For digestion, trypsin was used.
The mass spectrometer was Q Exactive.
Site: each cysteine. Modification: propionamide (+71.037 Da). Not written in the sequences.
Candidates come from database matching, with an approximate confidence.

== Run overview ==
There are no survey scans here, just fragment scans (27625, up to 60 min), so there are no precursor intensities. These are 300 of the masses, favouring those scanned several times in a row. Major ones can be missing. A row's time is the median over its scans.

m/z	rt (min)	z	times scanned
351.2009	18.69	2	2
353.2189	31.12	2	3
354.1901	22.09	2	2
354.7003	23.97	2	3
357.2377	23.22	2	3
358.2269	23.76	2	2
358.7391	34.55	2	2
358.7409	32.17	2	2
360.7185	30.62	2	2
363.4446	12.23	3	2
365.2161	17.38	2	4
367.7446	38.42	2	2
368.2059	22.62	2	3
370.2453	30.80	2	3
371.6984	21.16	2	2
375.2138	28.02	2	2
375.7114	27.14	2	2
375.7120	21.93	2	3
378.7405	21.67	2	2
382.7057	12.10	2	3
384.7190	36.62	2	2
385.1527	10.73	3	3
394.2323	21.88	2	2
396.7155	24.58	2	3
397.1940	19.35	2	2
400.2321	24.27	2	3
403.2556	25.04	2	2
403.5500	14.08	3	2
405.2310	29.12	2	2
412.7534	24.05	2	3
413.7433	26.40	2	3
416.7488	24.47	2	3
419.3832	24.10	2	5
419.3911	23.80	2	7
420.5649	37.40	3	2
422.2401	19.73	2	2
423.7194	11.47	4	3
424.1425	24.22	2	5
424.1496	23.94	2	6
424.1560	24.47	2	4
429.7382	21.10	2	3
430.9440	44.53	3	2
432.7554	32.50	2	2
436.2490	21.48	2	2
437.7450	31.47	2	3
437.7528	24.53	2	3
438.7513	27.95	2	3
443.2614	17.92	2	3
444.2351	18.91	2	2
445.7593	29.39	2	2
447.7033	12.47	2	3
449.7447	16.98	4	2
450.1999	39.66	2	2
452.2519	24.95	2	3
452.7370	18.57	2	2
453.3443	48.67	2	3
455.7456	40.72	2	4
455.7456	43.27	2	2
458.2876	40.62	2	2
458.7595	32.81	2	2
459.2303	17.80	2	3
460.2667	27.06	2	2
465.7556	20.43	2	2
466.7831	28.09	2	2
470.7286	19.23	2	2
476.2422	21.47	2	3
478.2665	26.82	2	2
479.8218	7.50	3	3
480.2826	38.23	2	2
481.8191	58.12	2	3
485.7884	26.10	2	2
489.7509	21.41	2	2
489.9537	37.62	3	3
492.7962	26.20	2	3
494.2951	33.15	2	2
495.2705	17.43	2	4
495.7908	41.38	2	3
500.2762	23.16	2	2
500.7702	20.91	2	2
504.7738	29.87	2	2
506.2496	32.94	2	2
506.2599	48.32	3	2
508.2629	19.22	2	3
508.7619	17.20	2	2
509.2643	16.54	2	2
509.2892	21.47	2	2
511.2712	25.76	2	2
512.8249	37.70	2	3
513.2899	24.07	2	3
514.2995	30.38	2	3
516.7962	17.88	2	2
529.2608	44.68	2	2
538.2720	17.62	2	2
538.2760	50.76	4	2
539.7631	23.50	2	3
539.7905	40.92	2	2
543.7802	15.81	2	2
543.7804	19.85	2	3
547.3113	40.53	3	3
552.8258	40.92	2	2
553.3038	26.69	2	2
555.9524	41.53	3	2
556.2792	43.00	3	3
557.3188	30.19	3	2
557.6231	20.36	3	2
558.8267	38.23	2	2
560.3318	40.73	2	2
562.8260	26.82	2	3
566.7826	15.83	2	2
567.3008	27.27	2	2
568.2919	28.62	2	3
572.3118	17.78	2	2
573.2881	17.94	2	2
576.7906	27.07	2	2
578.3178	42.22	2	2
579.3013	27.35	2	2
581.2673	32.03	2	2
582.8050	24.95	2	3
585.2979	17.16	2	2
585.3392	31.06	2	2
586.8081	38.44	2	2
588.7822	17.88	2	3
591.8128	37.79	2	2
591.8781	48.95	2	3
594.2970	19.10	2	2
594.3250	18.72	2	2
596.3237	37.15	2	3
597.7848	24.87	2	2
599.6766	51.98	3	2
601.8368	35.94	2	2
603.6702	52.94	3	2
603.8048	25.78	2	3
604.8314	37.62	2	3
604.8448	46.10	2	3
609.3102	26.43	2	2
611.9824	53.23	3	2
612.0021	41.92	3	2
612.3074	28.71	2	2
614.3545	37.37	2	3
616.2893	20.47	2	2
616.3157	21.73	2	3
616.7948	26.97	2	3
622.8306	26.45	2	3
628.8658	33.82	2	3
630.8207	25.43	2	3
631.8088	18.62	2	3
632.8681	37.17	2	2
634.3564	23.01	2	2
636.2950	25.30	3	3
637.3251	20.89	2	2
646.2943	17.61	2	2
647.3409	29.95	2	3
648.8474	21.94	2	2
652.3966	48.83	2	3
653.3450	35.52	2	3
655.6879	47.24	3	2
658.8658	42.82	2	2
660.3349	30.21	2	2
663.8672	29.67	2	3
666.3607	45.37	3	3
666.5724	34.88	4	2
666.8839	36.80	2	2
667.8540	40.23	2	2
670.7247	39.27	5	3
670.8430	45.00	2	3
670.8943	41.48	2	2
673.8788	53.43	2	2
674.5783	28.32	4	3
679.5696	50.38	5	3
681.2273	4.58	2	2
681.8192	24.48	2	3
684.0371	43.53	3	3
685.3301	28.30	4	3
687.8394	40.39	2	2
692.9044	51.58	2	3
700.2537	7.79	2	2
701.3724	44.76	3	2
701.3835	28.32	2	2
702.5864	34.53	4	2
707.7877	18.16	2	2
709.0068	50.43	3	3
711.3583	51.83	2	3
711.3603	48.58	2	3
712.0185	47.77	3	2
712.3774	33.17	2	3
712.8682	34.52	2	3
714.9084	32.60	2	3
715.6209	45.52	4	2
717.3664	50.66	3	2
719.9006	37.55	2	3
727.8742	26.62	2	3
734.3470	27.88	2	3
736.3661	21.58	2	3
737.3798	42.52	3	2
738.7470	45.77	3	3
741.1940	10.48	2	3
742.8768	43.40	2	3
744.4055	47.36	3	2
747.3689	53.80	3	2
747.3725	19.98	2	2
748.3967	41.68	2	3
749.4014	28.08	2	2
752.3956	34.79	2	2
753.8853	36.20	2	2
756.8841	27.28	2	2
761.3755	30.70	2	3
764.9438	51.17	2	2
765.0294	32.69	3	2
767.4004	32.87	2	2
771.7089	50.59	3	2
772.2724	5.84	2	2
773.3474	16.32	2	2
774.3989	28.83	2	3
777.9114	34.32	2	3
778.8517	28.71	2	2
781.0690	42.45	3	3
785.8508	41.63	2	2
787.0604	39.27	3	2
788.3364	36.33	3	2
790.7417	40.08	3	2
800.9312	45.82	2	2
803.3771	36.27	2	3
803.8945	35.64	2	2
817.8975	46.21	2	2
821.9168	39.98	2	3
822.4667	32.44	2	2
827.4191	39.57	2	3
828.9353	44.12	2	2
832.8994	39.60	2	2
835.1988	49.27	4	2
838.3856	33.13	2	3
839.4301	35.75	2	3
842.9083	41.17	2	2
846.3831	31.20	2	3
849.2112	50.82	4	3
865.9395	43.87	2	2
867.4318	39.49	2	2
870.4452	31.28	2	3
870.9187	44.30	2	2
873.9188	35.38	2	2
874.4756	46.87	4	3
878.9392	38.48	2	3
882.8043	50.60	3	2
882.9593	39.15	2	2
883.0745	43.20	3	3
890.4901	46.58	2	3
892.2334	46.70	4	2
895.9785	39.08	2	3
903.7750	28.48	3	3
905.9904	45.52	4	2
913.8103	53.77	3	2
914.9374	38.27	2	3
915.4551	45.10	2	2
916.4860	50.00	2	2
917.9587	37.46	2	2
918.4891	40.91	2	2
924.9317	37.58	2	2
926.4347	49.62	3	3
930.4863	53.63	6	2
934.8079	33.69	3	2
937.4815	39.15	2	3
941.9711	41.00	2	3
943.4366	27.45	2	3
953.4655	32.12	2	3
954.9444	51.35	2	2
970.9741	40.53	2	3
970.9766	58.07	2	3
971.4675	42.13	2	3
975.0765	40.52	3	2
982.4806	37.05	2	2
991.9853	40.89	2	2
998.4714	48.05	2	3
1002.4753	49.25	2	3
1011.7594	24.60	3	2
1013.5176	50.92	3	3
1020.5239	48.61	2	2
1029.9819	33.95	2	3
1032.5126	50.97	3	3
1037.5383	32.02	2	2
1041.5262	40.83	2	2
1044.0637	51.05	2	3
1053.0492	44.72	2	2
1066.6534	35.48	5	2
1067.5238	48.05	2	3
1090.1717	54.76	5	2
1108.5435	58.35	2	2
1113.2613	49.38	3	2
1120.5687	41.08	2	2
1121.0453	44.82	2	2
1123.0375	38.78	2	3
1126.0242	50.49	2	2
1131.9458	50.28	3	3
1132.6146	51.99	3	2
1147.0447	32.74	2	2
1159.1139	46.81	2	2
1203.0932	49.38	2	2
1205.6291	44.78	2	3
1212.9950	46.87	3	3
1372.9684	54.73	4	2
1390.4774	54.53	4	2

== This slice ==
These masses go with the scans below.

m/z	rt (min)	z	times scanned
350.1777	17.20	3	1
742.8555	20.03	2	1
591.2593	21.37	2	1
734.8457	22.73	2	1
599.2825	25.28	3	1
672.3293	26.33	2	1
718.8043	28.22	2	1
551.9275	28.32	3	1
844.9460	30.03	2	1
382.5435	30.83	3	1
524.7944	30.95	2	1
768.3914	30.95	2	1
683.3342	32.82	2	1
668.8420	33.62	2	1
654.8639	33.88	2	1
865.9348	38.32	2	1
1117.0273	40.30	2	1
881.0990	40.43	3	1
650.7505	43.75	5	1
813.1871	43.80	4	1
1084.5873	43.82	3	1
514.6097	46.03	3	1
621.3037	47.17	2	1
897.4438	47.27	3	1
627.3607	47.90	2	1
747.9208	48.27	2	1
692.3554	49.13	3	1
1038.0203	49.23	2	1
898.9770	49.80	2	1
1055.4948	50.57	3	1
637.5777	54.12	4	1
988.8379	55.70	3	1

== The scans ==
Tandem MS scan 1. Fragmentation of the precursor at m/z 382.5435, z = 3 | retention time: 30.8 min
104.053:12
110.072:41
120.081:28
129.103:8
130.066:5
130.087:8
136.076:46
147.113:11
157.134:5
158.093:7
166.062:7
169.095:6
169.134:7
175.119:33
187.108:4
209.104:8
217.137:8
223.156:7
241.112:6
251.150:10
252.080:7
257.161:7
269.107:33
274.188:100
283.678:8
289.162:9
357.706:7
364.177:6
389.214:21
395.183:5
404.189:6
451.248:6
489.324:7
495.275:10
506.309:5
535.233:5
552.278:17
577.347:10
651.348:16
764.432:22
What it could be: {"LMHLVYDVR": "secure"}
Matched peaks:
M immonium: 104.053
H immonium: 110.072
Y immonium: 136.076
y1-NH3: 158.093
y1: 175.119
a2: 217.137
internal HL-CO: 223.156
internal MH-CO: 241.112
internal HL: 251.150
y2-NH3: 257.161
internal MH: 269.107
y2: 274.188
b3-H2O: 364.177
y3: 389.214
y7 2+: 451.248
b4: 495.275
y4: 552.278
y5: 651.348
y6: 764.432

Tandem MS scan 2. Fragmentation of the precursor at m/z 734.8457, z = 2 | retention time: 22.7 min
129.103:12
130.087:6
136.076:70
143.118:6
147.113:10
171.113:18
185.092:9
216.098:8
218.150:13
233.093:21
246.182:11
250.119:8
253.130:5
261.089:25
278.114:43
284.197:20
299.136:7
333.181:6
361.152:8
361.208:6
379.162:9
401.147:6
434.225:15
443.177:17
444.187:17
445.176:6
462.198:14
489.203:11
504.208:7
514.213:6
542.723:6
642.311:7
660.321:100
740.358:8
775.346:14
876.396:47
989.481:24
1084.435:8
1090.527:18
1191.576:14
What it could be: {"YNTTITDPETDAK": "secure"}
Matched peaks:
y1-H2O: 129.103
y1-NH3: 130.087
Y immonium: 136.076
y1: 147.113
internal NT: 216.098
y2: 218.150
a2: 250.119
b2-NH3: 261.089
b2: 278.114
y3: 333.181
b3-H2O: 361.152
b3: 379.162
y4: 434.225
internal TDPE: 443.177
b4-H2O: 462.198
internal PETDA: 514.213
y6-H2O: 642.311
y6: 660.321
y7: 775.346
y8: 876.396
y9: 989.481
y10: 1090.527
y11: 1191.576

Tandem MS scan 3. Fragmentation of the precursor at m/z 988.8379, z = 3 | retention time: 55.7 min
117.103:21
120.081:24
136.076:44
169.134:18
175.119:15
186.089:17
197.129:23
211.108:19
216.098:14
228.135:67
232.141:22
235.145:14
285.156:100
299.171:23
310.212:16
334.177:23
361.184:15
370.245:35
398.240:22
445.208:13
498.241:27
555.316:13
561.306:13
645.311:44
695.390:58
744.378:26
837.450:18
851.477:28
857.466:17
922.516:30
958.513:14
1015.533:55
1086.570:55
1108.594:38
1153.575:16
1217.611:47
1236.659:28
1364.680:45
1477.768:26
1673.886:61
What it could be: {"VQGIYVGESQTEPVLFMAGTLVFHEGR": "secure"}
Matched peaks:
F immonium: 120.081
Y immonium: 136.076
internal PV-CO: 169.134
y1: 175.119
internal QG: 186.089
internal PV: 197.129
b2-NH3: 211.108
internal SQ: 216.098
b2: 228.135
y2: 232.141
b3: 285.156
internal QGI: 299.171
internal PVL: 310.212
internal GIY: 334.177
y3: 361.184
a4: 370.245
b4: 398.240
y4: 498.241
b5: 561.306
y5: 645.311
y6: 744.378
y15 2+: 837.450
y7: 857.466
y8: 958.513
y9: 1015.533
y10: 1086.570
y11: 1217.611
y12: 1364.680
y13: 1477.768
y15: 1673.886

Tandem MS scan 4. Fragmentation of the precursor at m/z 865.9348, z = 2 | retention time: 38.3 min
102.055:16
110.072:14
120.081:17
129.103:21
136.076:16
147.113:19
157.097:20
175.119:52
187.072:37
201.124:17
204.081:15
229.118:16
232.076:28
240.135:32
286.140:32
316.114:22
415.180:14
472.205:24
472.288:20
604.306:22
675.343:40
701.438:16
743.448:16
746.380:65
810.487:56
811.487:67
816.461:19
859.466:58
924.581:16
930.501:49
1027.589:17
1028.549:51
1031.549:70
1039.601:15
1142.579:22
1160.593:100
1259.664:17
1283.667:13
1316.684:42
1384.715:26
What it could be: {"VGEEGVETALAATVNDR": "secure"}
Matched peaks:
E immonium: 102.055
a2: 129.103
b2: 157.097
y1: 175.119
internal GE: 187.072
internal TV: 201.124
internal VE: 229.118
b3: 286.140
internal GEE: 316.114
b4: 415.180
b5: 472.205
y5: 604.306
y6: 675.343
y7: 746.380
y8: 859.466
y9: 930.501
y10: 1031.549
y11-H2O: 1142.579
y11: 1160.593
y12: 1259.664
y13: 1316.684

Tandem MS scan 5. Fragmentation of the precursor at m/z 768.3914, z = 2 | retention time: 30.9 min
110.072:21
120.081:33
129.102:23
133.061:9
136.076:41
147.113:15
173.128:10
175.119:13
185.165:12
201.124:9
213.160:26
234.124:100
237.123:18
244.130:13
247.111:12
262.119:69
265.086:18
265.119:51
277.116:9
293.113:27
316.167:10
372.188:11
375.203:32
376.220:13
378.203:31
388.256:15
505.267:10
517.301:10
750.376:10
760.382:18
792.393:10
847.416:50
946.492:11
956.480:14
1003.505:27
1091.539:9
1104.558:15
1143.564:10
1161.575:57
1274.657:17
What it could be: {"NFIGTGVSGGEEGALK": "secure"}
Matched peaks:
F immonium: 120.081
y1-H2O: 129.102
y1: 147.113
a2: 234.124
internal GVS: 244.130
b2: 262.119
b3: 375.203
y4: 388.256
y5: 517.301
y8: 760.382
y9: 847.416
y10: 946.492
y11: 1003.505
y12: 1104.558
y13-H2O: 1143.564
y13: 1161.575
y14: 1274.657

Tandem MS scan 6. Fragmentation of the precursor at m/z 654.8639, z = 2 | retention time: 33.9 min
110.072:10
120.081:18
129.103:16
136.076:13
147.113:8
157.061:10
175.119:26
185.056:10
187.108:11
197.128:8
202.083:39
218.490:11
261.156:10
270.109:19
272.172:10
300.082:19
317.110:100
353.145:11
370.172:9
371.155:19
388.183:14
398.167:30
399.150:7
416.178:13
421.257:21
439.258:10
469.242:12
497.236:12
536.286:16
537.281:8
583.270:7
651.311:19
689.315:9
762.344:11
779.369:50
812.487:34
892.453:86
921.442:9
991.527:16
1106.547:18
What it could be: {"PGDQVPVLELNK": "probable"}
Matched peaks:
y1-H2O: 129.103
y1: 147.113
y2: 261.156
b3: 270.109
a4: 370.172
b4: 398.167
a5: 469.242
b5: 497.236
y7: 812.487

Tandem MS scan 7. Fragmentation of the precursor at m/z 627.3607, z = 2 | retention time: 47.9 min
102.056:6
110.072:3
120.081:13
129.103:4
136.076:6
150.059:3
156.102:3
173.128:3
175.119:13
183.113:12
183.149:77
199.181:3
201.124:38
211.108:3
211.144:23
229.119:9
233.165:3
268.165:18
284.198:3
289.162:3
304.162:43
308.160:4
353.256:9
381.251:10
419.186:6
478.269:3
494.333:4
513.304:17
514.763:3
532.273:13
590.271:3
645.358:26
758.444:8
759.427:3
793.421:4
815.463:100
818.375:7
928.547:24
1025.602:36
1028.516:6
What it could be: {"EVPIGLLLDER": "secure"}
Matched peaks:
a1: 102.056
y1: 175.119
internal PI-CO: 183.149
a2: 201.124
b2-H2O: 211.108
internal PI: 211.144
b2: 229.119
internal PIG: 268.165
internal IGL: 284.198
y2: 304.162
b3-H2O: 308.160
internal PIGL: 381.251
y3: 419.186
b5-H2O: 478.269
internal PIGLL: 494.333
y9 2+: 513.304
y4: 532.273
y5: 645.358
y6: 758.444
y7: 815.463
y8: 928.547
y9: 1025.602

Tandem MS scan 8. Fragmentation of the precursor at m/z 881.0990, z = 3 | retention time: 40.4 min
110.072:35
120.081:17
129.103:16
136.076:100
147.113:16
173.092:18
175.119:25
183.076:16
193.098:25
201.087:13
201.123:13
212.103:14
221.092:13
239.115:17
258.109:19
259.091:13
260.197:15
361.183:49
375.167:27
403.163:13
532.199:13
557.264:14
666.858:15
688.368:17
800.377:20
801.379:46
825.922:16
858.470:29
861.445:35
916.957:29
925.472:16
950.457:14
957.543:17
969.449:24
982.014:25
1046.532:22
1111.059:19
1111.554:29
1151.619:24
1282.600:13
What it could be: {"EAGYEELQATFNHGHVAVVLDGER": "secure"}
Matched peaks:
H immonium: 110.072
F immonium: 120.081
Y immonium: 136.076
a2: 173.092
y1: 175.119
b2-H2O: 183.076
internal GY-CO: 193.098
b2: 201.087
internal GY: 221.092
b3: 258.109
internal EE: 259.091
y3: 361.183
b4-H2O: 403.163
y6: 688.368
y15 2+: 825.922
y8: 858.470
y16 2+: 861.445
y17-NH3 2+: 916.957
y17 2+: 925.472
y9: 957.543
y18 2+: 982.014
y19 2+: 1046.532
y20 2+: 1111.059
y20 2+ M+1: 1111.554
y11: 1151.619

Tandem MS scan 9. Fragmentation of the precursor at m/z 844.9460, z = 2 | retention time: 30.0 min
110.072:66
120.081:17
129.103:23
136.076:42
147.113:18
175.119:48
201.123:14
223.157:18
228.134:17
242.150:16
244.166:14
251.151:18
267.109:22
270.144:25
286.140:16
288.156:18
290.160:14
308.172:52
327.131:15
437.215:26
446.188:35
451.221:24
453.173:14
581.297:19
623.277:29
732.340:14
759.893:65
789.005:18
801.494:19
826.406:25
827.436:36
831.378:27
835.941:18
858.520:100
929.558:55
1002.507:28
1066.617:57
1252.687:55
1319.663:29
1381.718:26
What it could be: {"AVHEGEHAPVALVFGR": "probable"}
Matched peaks:
H immonium: 110.072
F immonium: 120.081
y1: 175.119
internal HE: 267.109
b3-H2O: 290.160
b3: 308.172
b4: 437.215
internal HEGE: 453.173
b6: 623.277
y14 2+: 759.893
b8: 831.378
precursor-H2O 2+: 835.941
y8: 858.520
y9: 929.558
y10: 1066.617
y12: 1252.687
y13: 1381.718

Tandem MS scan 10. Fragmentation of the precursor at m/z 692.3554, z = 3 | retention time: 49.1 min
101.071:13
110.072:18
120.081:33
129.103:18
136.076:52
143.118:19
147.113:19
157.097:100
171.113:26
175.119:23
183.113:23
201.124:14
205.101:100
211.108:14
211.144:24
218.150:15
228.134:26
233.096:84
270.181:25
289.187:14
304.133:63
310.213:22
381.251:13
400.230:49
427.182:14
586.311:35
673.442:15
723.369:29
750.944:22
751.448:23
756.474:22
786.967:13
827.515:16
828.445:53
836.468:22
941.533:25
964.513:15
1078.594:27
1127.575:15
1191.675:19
What it could be: {"LNTDYLDLYQLHWPQR": "favoured", "LNTDYLDIYQLHWPQR": "outside chance"}
The I/L forms fit the peaks equally well.
Matched peaks (best match):
Q immonium: 101.071
H immonium: 110.072
Y immonium: 136.076
y1: 175.119
b2-NH3: 211.108
b2: 228.134
y3: 400.230
b4-NH3: 427.182
y4: 586.311
y5: 723.369
y7: 964.513
y8: 1127.575
Apparently also in the isolation window: TMAVVAPLVLHLPAEEIAAK, 3+, precursor 691.73. Ions: y1 147.113, y2 218.150, b2 233.096, y3 289.187, b3 304.133, y8 828.445, y9 941.533, y10 1078.594, y11 1191.675

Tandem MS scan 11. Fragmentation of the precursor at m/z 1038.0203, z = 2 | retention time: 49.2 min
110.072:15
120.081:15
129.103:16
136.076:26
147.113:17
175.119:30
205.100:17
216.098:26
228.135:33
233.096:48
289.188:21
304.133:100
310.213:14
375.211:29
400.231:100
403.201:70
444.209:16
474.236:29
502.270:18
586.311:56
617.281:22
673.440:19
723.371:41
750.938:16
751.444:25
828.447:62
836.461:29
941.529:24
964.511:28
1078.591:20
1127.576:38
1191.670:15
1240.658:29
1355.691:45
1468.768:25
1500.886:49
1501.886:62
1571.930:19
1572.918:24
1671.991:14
What it could be: {"LNTDYLDLYQLHWPQR": "favoured", "LNTDYLDIYQLHWPQR": "outside chance"}
The I/L forms fit the peaks equally well.
Matched peaks (best match):
H immonium: 110.072
Y immonium: 136.076
y1: 175.119
b2: 228.135
y3: 400.231
b4: 444.209
y4: 586.311
y5: 723.371
y6: 836.461
y7: 964.511
y8: 1127.576
y9: 1240.658
y10: 1355.691
y11: 1468.768

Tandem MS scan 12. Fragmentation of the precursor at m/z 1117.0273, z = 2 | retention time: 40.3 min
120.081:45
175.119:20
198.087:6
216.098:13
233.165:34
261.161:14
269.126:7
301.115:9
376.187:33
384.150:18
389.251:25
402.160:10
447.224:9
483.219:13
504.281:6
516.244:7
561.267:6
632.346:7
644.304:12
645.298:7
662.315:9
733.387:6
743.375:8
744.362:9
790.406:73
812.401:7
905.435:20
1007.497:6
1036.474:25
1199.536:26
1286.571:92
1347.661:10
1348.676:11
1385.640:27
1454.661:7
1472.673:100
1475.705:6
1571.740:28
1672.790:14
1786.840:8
What it could be: {"FIDANTVSVSYMDGTQDTIR": "secure"}
Matched peaks:
F immonium: 120.081
y1: 175.119
internal NT-H2O: 198.087
internal NT: 216.098
a2: 233.165
b2: 261.161
internal DAN: 301.115
b3: 376.187
y3: 389.251
internal DANT: 402.160
b4: 447.224
y4: 504.281
b5: 561.267
b6-H2O: 644.304
b6: 662.315
y6: 733.387
b7-H2O: 743.375
b7-NH3: 744.362
y7: 790.406
y8: 905.435
y9: 1036.474
y10: 1199.536
y11: 1286.571
y12: 1385.640
y13-H2O: 1454.661
y13: 1472.673
y14: 1571.740
y15: 1672.790
y16: 1786.840

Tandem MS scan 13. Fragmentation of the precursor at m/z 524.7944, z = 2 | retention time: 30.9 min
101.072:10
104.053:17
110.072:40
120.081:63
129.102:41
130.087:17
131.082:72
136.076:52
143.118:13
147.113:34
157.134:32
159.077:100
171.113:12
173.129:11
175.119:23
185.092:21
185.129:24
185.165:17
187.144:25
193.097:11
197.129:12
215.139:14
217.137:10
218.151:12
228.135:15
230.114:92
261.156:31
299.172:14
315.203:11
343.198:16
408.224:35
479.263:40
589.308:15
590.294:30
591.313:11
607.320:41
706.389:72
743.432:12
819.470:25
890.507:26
What it could be: {"SAALVQAFGGK": "secure"}
Matched peaks:
Q immonium: 101.072
F immonium: 120.081
y1-H2O: 129.102
y1-NH3: 130.087
a2: 131.082
y1: 147.113
internal AL-CO: 157.134
b2: 159.077
internal AL: 185.129
internal VQ: 228.135
b3: 230.114
y3: 261.156
internal VQA: 299.172
a4: 315.203
b4: 343.198
y4: 408.224
y5: 479.263
y6-NH3: 590.294
y6: 607.320
y7: 706.389
y8: 819.470
y9: 890.507

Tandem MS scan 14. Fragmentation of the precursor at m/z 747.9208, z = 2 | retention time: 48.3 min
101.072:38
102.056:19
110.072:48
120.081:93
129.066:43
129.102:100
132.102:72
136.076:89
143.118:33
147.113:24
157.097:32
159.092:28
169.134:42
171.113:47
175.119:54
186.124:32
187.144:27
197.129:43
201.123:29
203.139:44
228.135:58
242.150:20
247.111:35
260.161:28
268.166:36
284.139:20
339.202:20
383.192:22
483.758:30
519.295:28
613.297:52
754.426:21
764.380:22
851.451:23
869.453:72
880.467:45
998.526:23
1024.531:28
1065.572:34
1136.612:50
What it could be: {"AGKPWTLDPVAVGAL": "secure"}
Matched peaks:
a2: 101.072
b2: 129.066
y1: 132.102
W immonium: 159.092
y2: 203.139
internal AVG: 228.135
y3-H2O: 242.150
y3: 260.161
internal PVA: 268.166
internal DPVA: 383.192
b9 2+: 483.758
internal PWTLD: 613.297
b7: 754.426
b8: 869.453
b10: 1065.572
b11: 1136.612

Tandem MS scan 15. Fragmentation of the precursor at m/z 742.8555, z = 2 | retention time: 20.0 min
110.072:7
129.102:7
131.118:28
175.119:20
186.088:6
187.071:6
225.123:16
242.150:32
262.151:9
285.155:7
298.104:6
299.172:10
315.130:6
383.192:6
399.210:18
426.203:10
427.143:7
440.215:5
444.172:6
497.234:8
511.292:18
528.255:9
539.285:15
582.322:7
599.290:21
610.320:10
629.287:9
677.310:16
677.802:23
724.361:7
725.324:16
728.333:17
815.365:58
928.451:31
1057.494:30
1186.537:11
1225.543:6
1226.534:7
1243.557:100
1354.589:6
What it could be: {"IQGEELSEAEHSR": "secure"}
Matched peaks:
H immonium: 110.072
y1: 175.119
internal QG: 186.088
internal GE: 187.071
b2-NH3: 225.123
b2: 242.150
y2: 262.151
b3: 299.172
internal QGE: 315.130
y3: 399.210
internal QGEE: 444.172
y4: 528.255
y5: 599.290
y12-H2O 2+: 677.310
y12-NH3 2+: 677.802
y6: 728.333
y7: 815.365
y8: 928.451
y9: 1057.494
y10: 1186.537
y11-H2O: 1225.543
y11-NH3: 1226.534
y11: 1243.557
y12-NH3: 1354.589

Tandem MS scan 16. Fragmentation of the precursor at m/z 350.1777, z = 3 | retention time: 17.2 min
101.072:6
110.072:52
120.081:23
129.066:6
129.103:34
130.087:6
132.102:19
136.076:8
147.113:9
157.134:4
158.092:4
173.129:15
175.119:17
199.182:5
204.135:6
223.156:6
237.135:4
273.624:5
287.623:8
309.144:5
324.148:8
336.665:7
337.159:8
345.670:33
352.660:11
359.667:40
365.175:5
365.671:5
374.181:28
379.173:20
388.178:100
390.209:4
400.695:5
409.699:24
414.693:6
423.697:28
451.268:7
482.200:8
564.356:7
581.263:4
What it could be: {"TTKEEDTPK": "probable"}
Matched peaks:
y1-H2O: 129.103
y1-NH3: 130.087
y1: 147.113
b6 2+: 352.660
y6 2+: 359.667

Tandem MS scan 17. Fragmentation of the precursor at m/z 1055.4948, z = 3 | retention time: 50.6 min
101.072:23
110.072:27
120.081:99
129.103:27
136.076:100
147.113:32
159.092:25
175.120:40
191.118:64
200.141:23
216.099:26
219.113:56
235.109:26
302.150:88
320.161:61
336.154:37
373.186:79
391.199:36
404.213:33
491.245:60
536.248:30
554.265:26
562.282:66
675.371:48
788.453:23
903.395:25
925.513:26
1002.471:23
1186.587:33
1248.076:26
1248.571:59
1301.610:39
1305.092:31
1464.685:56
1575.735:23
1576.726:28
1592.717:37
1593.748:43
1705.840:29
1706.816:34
What it could be: {"AFTAYLGSDESQWLQYDSCHLLASGAEK picked at isotope +3": "probable", "AFTAYLGSDESQ(+0.98)WLQYDSCHLLASGAEK picked at isotope +2": "outside chance", "AFTAYLGSDESQWLQ(+0.98)YDSCHLLASGAEK picked at isotope +2": "outside chance"}
The extra dalton could be deamidation or an isotope peak.
Matched peaks (best match):
Q immonium: 101.072
H immonium: 110.072
F immonium: 120.081
y1-H2O: 129.103
Y immonium: 136.076
y1: 147.113
W immonium: 159.092
a2: 191.118
internal SQ: 216.099
b2: 219.113
internal AY: 235.109
b3-H2O: 302.150
b3: 320.161
internal TAY: 336.154
b4-H2O: 373.186
b4: 391.199
y4: 404.213
y5: 491.245
b5-H2O: 536.248
b5: 554.265
y6: 562.282
y7: 675.371
y8: 788.453
y9: 925.513
y11: 1186.587
y22 2+: 1248.076
y22 2+ M+1: 1248.571
y12: 1301.610
y13: 1464.685
y14-NH3: 1575.735
y14-NH3 M+1: 1576.726
y14: 1592.717
y15: 1705.840

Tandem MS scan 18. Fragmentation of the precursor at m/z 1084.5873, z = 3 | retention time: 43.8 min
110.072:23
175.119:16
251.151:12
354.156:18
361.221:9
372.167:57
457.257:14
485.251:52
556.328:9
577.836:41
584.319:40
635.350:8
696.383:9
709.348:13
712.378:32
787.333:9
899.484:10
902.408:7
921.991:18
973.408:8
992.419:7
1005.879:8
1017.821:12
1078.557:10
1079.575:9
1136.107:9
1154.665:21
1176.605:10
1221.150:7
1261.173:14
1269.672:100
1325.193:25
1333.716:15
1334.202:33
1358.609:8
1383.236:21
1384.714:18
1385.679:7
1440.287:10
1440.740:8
What it could be: {"FSHLVQPGLNWKPTFIDDVRPVNVESVR picked at isotope +2": "probable"}
Matched peaks:
H immonium: 110.072
y1: 175.119
internal HL: 251.151
b3-H2O: 354.156
y3: 361.221
b3: 372.167
a4: 457.257
b4: 485.251
a5: 556.328
y10 2+: 577.836
b5: 584.319
y11 2+: 635.350
internal PGLNWK: 696.383
b6: 712.378
y16 2+: 921.991
y26 3+: 1005.879
y19 2+: 1136.107
y10: 1154.665
y21 2+: 1221.150
y22-NH3 2+: 1261.173
y23-NH3 2+: 1325.193
y23 2+: 1333.716
y24 2+: 1383.236
y12: 1384.714

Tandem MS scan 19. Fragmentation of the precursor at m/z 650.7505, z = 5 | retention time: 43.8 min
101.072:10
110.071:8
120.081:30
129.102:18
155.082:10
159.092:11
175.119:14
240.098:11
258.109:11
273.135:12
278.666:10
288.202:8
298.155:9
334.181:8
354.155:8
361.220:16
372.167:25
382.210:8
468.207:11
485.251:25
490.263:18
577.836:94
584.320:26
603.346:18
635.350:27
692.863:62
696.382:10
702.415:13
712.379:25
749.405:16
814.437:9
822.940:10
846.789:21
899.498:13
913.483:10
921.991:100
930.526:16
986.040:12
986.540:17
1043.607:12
What it could be: {"FSHLVQPGLNWKPTFIDDVRPVNVESVR": "secure"}
Matched peaks:
Q immonium: 101.072
H immonium: 110.071
F immonium: 120.081
internal PG: 155.082
W immonium: 159.092
y1: 175.119
b3-H2O: 354.155
y3: 361.220
b3: 372.167
internal VQPG: 382.210
b4: 485.251
y4: 490.263
y10 2+: 577.836
b5: 584.320
y11 2+: 635.350
y12 2+: 692.863
internal PGLNWK: 696.382
b6: 712.379
y13 2+: 749.405
y21 3+: 814.437
y14 2+: 822.940
y22 3+: 846.789
y8: 899.498
y16-NH3 2+: 913.483
y16 2+: 921.991
y17 2+: 986.040
y17 2+ M+1: 986.540
Apparently also in the isolation window: EQIDLVISDLR, 2+, precursor 650.86. Ions: b2 258.109, y2 288.202, y5 603.346, y6 702.415, y8 930.526, y9 1043.607

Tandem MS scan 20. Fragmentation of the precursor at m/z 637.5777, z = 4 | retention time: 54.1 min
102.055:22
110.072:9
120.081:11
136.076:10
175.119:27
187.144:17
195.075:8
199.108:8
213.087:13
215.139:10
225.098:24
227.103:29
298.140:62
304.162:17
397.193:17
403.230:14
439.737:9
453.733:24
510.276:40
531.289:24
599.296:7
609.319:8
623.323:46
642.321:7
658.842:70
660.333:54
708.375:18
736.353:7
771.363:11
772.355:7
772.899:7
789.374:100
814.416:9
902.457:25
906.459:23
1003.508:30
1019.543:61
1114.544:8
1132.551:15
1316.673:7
What it could be: {"SHFNLHGLLPEAVETIEEQVER": "secure"}
Matched peaks:
E immonium: 102.055
H immonium: 110.072
F immonium: 120.081
y1: 175.119
internal TI-CO: 187.144
internal PE-CO: 199.108
internal TI: 215.139
b2: 225.098
internal PE: 227.103
internal PEA: 298.140
y2: 304.162
b7 2+: 397.193
y3: 403.230
b8 2+: 453.733
b9 2+: 510.276
y4: 531.289
b5: 599.296
b11 2+: 623.323
y5-H2O: 642.321
b12 2+: 658.842
y5: 660.333
b13 2+: 708.375
b6: 736.353
y6-H2O: 771.363
y6-NH3: 772.355
b14 2+: 772.899
y6: 789.374
b15-H2O 2+: 814.416
y7: 902.457
b8: 906.459
y8: 1003.508
b9: 1019.543
y9-H2O: 1114.544
y9: 1132.551
b12: 1316.673

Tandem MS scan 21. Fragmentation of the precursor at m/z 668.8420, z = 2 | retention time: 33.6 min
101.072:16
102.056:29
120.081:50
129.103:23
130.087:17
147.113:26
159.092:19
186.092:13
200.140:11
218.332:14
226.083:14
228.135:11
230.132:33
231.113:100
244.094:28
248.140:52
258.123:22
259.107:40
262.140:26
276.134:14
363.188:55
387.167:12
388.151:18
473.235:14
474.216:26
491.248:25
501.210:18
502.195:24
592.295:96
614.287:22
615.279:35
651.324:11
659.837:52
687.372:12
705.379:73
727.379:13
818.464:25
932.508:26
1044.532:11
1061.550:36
What it could be: {"QFENLLTQTDK": "secure"}
Matched peaks:
a1: 101.072
E immonium: 102.056
F immonium: 120.081
y1-H2O: 129.103
y1-NH3: 130.087
y1: 147.113
internal NL-CO: 200.140
internal EN-H2O: 226.083
internal NL: 228.135
internal EN: 244.094
a2: 248.140
b2-H2O: 258.123
b2-NH3: 259.107
y2: 262.140
b2: 276.134
y3: 363.188
b3-H2O: 387.167
b3-NH3: 388.151
y4-H2O: 473.235
y4-NH3: 474.216
y4: 491.248
b4-H2O: 501.210
b4-NH3: 502.195
y5: 592.295
b5-NH3: 615.279
precursor-H2O 2+: 659.837
y6-H2O: 687.372
y6: 705.379
b6-H2O: 727.379
y7: 818.464
y8: 932.508
y9-NH3: 1044.532
y9: 1061.550

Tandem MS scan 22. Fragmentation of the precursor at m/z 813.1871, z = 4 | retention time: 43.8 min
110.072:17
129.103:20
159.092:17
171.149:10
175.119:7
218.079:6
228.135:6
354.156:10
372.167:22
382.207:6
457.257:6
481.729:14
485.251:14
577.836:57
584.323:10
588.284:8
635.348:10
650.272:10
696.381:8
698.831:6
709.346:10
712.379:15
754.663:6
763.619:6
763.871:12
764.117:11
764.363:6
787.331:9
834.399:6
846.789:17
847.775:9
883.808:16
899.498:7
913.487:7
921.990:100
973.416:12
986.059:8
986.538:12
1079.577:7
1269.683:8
Same neutral mass as scan 19, at another charge and at about the same time. Recurring here: that scan's b5, b6, y1, y8, y10 2+, y11 2+, y16 2+ and y22 3+.
What it could be: {"FSHLVQPGLNWKPTFIDDVRPVNVESVR": "probable"}
Matched peaks:
H immonium: 110.072
W immonium: 159.092
y1: 175.119
internal VQ: 228.135
b3-H2O: 354.156
b3: 372.167
internal VQPG: 382.207
a4: 457.257
b4: 485.251
y10 2+: 577.836
b5: 584.323
y11 2+: 635.348
internal PGLNWK: 696.381
b6: 712.379
y26 4+: 754.663
y22 3+: 846.789
y8: 899.498
y16 2+: 921.990
y11: 1269.683

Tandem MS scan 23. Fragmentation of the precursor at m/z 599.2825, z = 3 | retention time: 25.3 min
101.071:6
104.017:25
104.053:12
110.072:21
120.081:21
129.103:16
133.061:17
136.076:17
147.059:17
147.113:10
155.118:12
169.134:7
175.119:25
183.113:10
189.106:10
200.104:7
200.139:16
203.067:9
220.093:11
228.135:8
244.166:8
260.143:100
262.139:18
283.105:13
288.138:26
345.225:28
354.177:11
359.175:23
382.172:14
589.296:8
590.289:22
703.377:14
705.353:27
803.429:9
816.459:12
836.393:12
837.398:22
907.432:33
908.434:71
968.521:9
What it could be: {"MGNLHDGHMTLVDEAR": "uncertain"}
Matched peaks:
M immonium: 104.053
H immonium: 110.072
y1: 175.119
y5: 589.296
y7: 803.429

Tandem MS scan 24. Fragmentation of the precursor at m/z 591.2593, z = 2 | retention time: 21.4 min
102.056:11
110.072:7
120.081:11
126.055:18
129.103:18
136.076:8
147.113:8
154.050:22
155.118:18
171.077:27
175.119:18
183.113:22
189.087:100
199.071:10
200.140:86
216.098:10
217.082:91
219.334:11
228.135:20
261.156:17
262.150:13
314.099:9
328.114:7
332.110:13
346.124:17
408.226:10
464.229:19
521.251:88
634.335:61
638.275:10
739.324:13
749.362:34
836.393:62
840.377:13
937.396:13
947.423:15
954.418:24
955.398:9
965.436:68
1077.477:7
What it could be: {"SEESDLGGTMR": "secure"}
Matched peaks:
E immonium: 102.056
y1: 175.119
a2: 189.087
b2-H2O: 199.071
internal GGT: 216.098
b2: 217.082
internal ESD-H2O: 314.099
b3-H2O: 328.114
internal ESD: 332.110
b3: 346.124
y4: 464.229
y5: 521.251
y6: 634.335
y7: 749.362
y8: 836.393
y9-H2O: 947.423
y9: 965.436
Apparently also in the isolation window: NLNTTDDFNK, 2+, precursor 591.28. Ions: y1 147.113, b2 228.135, y2 261.156, y3 408.226, y5 638.275, y6 739.324, y7 840.377, y8 954.418

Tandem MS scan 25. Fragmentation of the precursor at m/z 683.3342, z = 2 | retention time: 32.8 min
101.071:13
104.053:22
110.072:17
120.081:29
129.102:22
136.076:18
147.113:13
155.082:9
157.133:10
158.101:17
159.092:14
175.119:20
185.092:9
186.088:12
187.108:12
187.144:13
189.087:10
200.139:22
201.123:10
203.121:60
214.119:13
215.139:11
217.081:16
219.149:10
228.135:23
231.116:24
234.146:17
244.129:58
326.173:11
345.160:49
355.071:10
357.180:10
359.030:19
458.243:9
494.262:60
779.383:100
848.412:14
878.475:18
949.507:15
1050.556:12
What it could be: {"MVNLEPGMPYSK": "secure"}
Matched peaks:
M immonium: 104.053
y1-H2O: 129.102
Y immonium: 136.076
y1: 147.113
internal PG: 155.082
internal NL-CO: 200.139
a2: 203.121
internal VN: 214.119
internal NL: 228.135
b2: 231.116
y2: 234.146
b3: 345.160
internal NLE: 357.180
b4: 458.243
y4: 494.262
y7: 779.383

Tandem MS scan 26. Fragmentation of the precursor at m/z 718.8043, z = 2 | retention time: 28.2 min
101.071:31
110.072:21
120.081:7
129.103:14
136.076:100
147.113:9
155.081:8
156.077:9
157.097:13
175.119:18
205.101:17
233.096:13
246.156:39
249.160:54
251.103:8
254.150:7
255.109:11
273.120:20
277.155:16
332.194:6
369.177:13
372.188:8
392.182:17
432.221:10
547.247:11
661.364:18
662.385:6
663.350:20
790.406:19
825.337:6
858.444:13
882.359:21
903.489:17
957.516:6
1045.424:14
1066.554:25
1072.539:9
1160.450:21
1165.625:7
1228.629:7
What it could be: {"YLDYGYDDADAR": "secure"}
Matched peaks:
Y immonium: 136.076
y1: 175.119
y2: 246.156
a2: 249.160
b2: 277.155
b3: 392.182
y4: 432.221
y5: 547.247
y7: 825.337
y8: 882.359
y9: 1045.424
y10: 1160.450

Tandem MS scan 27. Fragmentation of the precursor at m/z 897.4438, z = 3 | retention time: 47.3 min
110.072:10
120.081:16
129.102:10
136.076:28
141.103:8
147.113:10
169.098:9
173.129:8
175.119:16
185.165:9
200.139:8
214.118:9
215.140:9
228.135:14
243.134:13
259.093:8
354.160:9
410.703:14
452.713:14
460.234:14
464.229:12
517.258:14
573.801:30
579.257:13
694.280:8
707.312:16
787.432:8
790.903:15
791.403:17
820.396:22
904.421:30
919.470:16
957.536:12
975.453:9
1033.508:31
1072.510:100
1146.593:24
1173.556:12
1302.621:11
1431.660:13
What it could be: {"HSQPQEIVNIIEETPAPLDDSAMR": "secure"}
Matched peaks:
H immonium: 110.072
internal PA-CO: 141.103
internal PA: 169.098
y1: 175.119
internal NI-CO: 200.139
internal VN: 214.118
internal EI-CO: 215.140
internal NI: 228.135
internal EI: 243.134
internal EE: 259.093
b6 2+: 354.160
b7 2+: 410.703
y8 2+: 452.713
b8 2+: 460.234
y4: 464.229
b9 2+: 517.258
b10 2+: 573.801
y5: 579.257
y6: 694.280
b6: 707.312
b7: 820.396
y8: 904.421
b8: 919.470
y9: 975.453
b9: 1033.508
y10: 1072.510
b10: 1146.593
y11: 1173.556

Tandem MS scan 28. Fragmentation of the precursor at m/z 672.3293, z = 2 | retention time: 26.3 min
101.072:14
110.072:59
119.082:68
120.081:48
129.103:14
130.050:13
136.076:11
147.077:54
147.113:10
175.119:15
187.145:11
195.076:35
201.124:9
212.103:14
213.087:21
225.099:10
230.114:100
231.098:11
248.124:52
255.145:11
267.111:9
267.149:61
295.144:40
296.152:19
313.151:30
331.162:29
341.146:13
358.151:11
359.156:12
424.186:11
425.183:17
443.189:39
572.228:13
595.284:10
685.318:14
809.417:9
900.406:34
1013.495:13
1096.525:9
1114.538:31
What it could be: {"TQTLSQLEHSEA": "secure"}
Matched peaks:
Q immonium: 101.072
H immonium: 110.072
internal LS: 201.124
b2-H2O: 212.103
b2-NH3: 213.087
internal HS: 225.099
b2: 230.114
internal EH: 267.111
b3-H2O: 313.151
b3: 331.162
y4: 443.189
y5: 572.228
y6: 685.318
y8: 900.406
y9: 1013.495
y10-H2O: 1096.525
y10: 1114.538

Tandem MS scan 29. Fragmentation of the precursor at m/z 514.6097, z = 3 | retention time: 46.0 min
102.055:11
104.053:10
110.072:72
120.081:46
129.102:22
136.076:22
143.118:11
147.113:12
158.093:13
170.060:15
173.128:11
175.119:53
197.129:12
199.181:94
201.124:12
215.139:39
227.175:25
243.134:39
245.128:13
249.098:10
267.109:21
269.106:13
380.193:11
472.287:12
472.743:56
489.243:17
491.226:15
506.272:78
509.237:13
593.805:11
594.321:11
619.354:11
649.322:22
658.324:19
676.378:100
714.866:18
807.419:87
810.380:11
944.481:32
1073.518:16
What it could be: {"ILELEHMGLPFSR": "secure"}
Matched peaks:
E immonium: 102.055
M immonium: 104.053
H immonium: 110.072
F immonium: 120.081
y1-NH3: 158.093
y1: 175.119
a2: 199.181
internal LE-CO: 215.139
b2: 227.175
internal LE: 243.134
internal PF: 245.128
internal EH-H2O: 249.098
internal EH: 267.109
internal HM: 269.106
internal LEH: 380.193
y8 2+: 472.743
y4-NH3: 489.243
y4: 506.272
internal ELEH: 509.237
y10 2+: 593.805
y5: 619.354
y11-H2O 2+: 649.322
y11 2+: 658.324
y6: 676.378
y12 2+: 714.866
y7: 807.419
y8: 944.481
y9: 1073.518

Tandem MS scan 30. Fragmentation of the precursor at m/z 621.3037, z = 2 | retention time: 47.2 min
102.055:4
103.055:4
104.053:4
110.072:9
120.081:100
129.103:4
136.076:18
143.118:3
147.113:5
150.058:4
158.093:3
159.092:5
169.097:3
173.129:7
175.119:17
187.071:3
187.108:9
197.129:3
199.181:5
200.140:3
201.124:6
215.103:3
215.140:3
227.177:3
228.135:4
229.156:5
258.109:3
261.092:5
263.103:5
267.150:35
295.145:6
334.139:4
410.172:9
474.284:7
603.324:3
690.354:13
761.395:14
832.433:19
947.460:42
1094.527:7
What it could be: {"FFDAASEWLR": "secure"}
Matched peaks:
E immonium: 102.055
F immonium: 120.081
y1-NH3: 158.093
W immonium: 159.092
y1: 175.119
internal DA: 187.071
internal DAA: 258.109
internal FD: 263.103
a2: 267.150
b2: 295.145
internal FDA: 334.139
b3: 410.172
y3: 474.284
y4: 603.324
y5: 690.354
y6: 761.395
y7: 832.433
y8: 947.460
y9: 1094.527

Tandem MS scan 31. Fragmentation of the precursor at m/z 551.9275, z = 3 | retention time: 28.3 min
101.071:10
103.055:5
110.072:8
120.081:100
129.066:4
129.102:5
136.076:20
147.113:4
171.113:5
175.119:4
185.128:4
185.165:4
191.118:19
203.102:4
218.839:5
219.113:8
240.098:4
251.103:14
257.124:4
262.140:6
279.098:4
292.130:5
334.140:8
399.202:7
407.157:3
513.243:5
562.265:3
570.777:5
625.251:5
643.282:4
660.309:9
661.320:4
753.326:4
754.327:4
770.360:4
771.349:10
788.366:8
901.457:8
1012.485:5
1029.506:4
What it could be: {"FADYQQIQFNHDK": "secure"}
Matched peaks:
Q immonium: 101.071
H immonium: 110.072
F immonium: 120.081
y1-H2O: 129.102
Y immonium: 136.076
y1: 147.113
a2: 191.118
b2: 219.113
internal DY-CO: 251.103
y4 2+: 257.124
y2: 262.140
internal DY: 279.098
internal YQ: 292.130
b3: 334.140
y3: 399.202
internal DYQ: 407.157
y4: 513.243
y9-NH3 2+: 570.777
b5: 625.251
y5-NH3: 643.282
y5: 660.309
b6: 753.326
b12 2+: 754.327
y6-H2O: 770.360
y6-NH3: 771.349
y6: 788.366
y7: 901.457
y8-NH3: 1012.485
y8: 1029.506

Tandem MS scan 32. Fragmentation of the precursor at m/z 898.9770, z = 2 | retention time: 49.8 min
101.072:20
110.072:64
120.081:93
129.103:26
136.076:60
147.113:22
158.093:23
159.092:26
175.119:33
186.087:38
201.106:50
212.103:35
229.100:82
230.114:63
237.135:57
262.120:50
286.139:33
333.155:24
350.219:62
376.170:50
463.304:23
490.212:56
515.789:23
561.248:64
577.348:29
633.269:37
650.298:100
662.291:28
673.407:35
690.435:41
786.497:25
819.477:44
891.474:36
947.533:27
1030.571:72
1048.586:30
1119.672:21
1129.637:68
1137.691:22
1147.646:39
What it could be: {"VHIINLEQTVPMFNAA": "secure"}
Matched peaks:
Q immonium: 101.072
H immonium: 110.072
F immonium: 120.081
internal NA-CO: 158.093
internal NA: 186.087
internal PM-CO: 201.106
internal QT-H2O: 212.103
internal PM: 229.100
internal QT: 230.114
b2: 237.135
internal FN: 262.120
internal FNA: 333.155
b3: 350.219
internal PMF: 376.170
b4: 463.304
internal PMFN: 490.212
b9-H2O 2+: 515.789
internal PMFNA: 561.248
b5: 577.348
y6-NH3: 633.269
y6: 650.298
b6-NH3: 673.407
b6: 690.435
b7: 819.477
b8: 947.533
b9-H2O: 1030.571
b9: 1048.586
b10-H2O: 1129.637
b10: 1147.646

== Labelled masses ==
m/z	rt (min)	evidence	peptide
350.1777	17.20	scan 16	TTKEEDTPK
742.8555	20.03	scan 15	IQGEELSEAEHSR
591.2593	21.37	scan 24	SEESDLGGTMR
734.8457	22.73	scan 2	YNTTITDPETDAK
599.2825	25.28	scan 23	MGNLHDGHMTLVDEAR (uncertain)
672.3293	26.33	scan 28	TQTLSQLEHSEA
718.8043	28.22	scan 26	YLDYGYDDADAR
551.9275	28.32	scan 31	FADYQQIQFNHDK
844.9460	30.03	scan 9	AVHEGEHAPVALVFGR
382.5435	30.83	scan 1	LMHLVYDVR
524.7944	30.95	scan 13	SAALVQAFGGK
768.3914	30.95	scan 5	NFIGTGVSGGEEGALK
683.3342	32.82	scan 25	MVNLEPGMPYSK
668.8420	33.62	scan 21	QFENLLTQTDK
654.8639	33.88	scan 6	PGDQVPVLELNK
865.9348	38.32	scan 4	VGEEGVETALAATVNDR
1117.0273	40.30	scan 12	FIDANTVSVSYMDGTQDTIR
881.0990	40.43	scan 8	EAGYEELQATFNHGHVAVVLDGER
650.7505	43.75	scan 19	FSHLVQPGLNWKPTFIDDVRPVNVESVR
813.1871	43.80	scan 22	FSHLVQPGLNWKPTFIDDVRPVNVESVR
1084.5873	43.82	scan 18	FSHLVQPGLNWKPTFIDDVRPVNVESVR picked at isotope +2
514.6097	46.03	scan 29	ILELEHMGLPFSR
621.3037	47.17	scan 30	FFDAASEWLR
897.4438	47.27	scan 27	HSQPQEIVNIIEETPAPLDDSAMR
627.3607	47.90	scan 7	EVPIGLLLDER
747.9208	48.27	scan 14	AGKPWTLDPVAVGAL
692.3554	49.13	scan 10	LNTDYLDLYQLHWPQR (I or L uncertain)
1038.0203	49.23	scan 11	LNTDYLDLYQLHWPQR (I or L uncertain)
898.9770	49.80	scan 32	VHIINLEQTVPMFNAA
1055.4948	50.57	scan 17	AFTAYLGSDESQWLQYDSCHLLASGAEK picked at isotope +3
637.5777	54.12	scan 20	SHFNLHGLLPEAVETIEEQVER
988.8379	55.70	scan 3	VQGIYVGESQTEPVLFMAGTLVFHEGR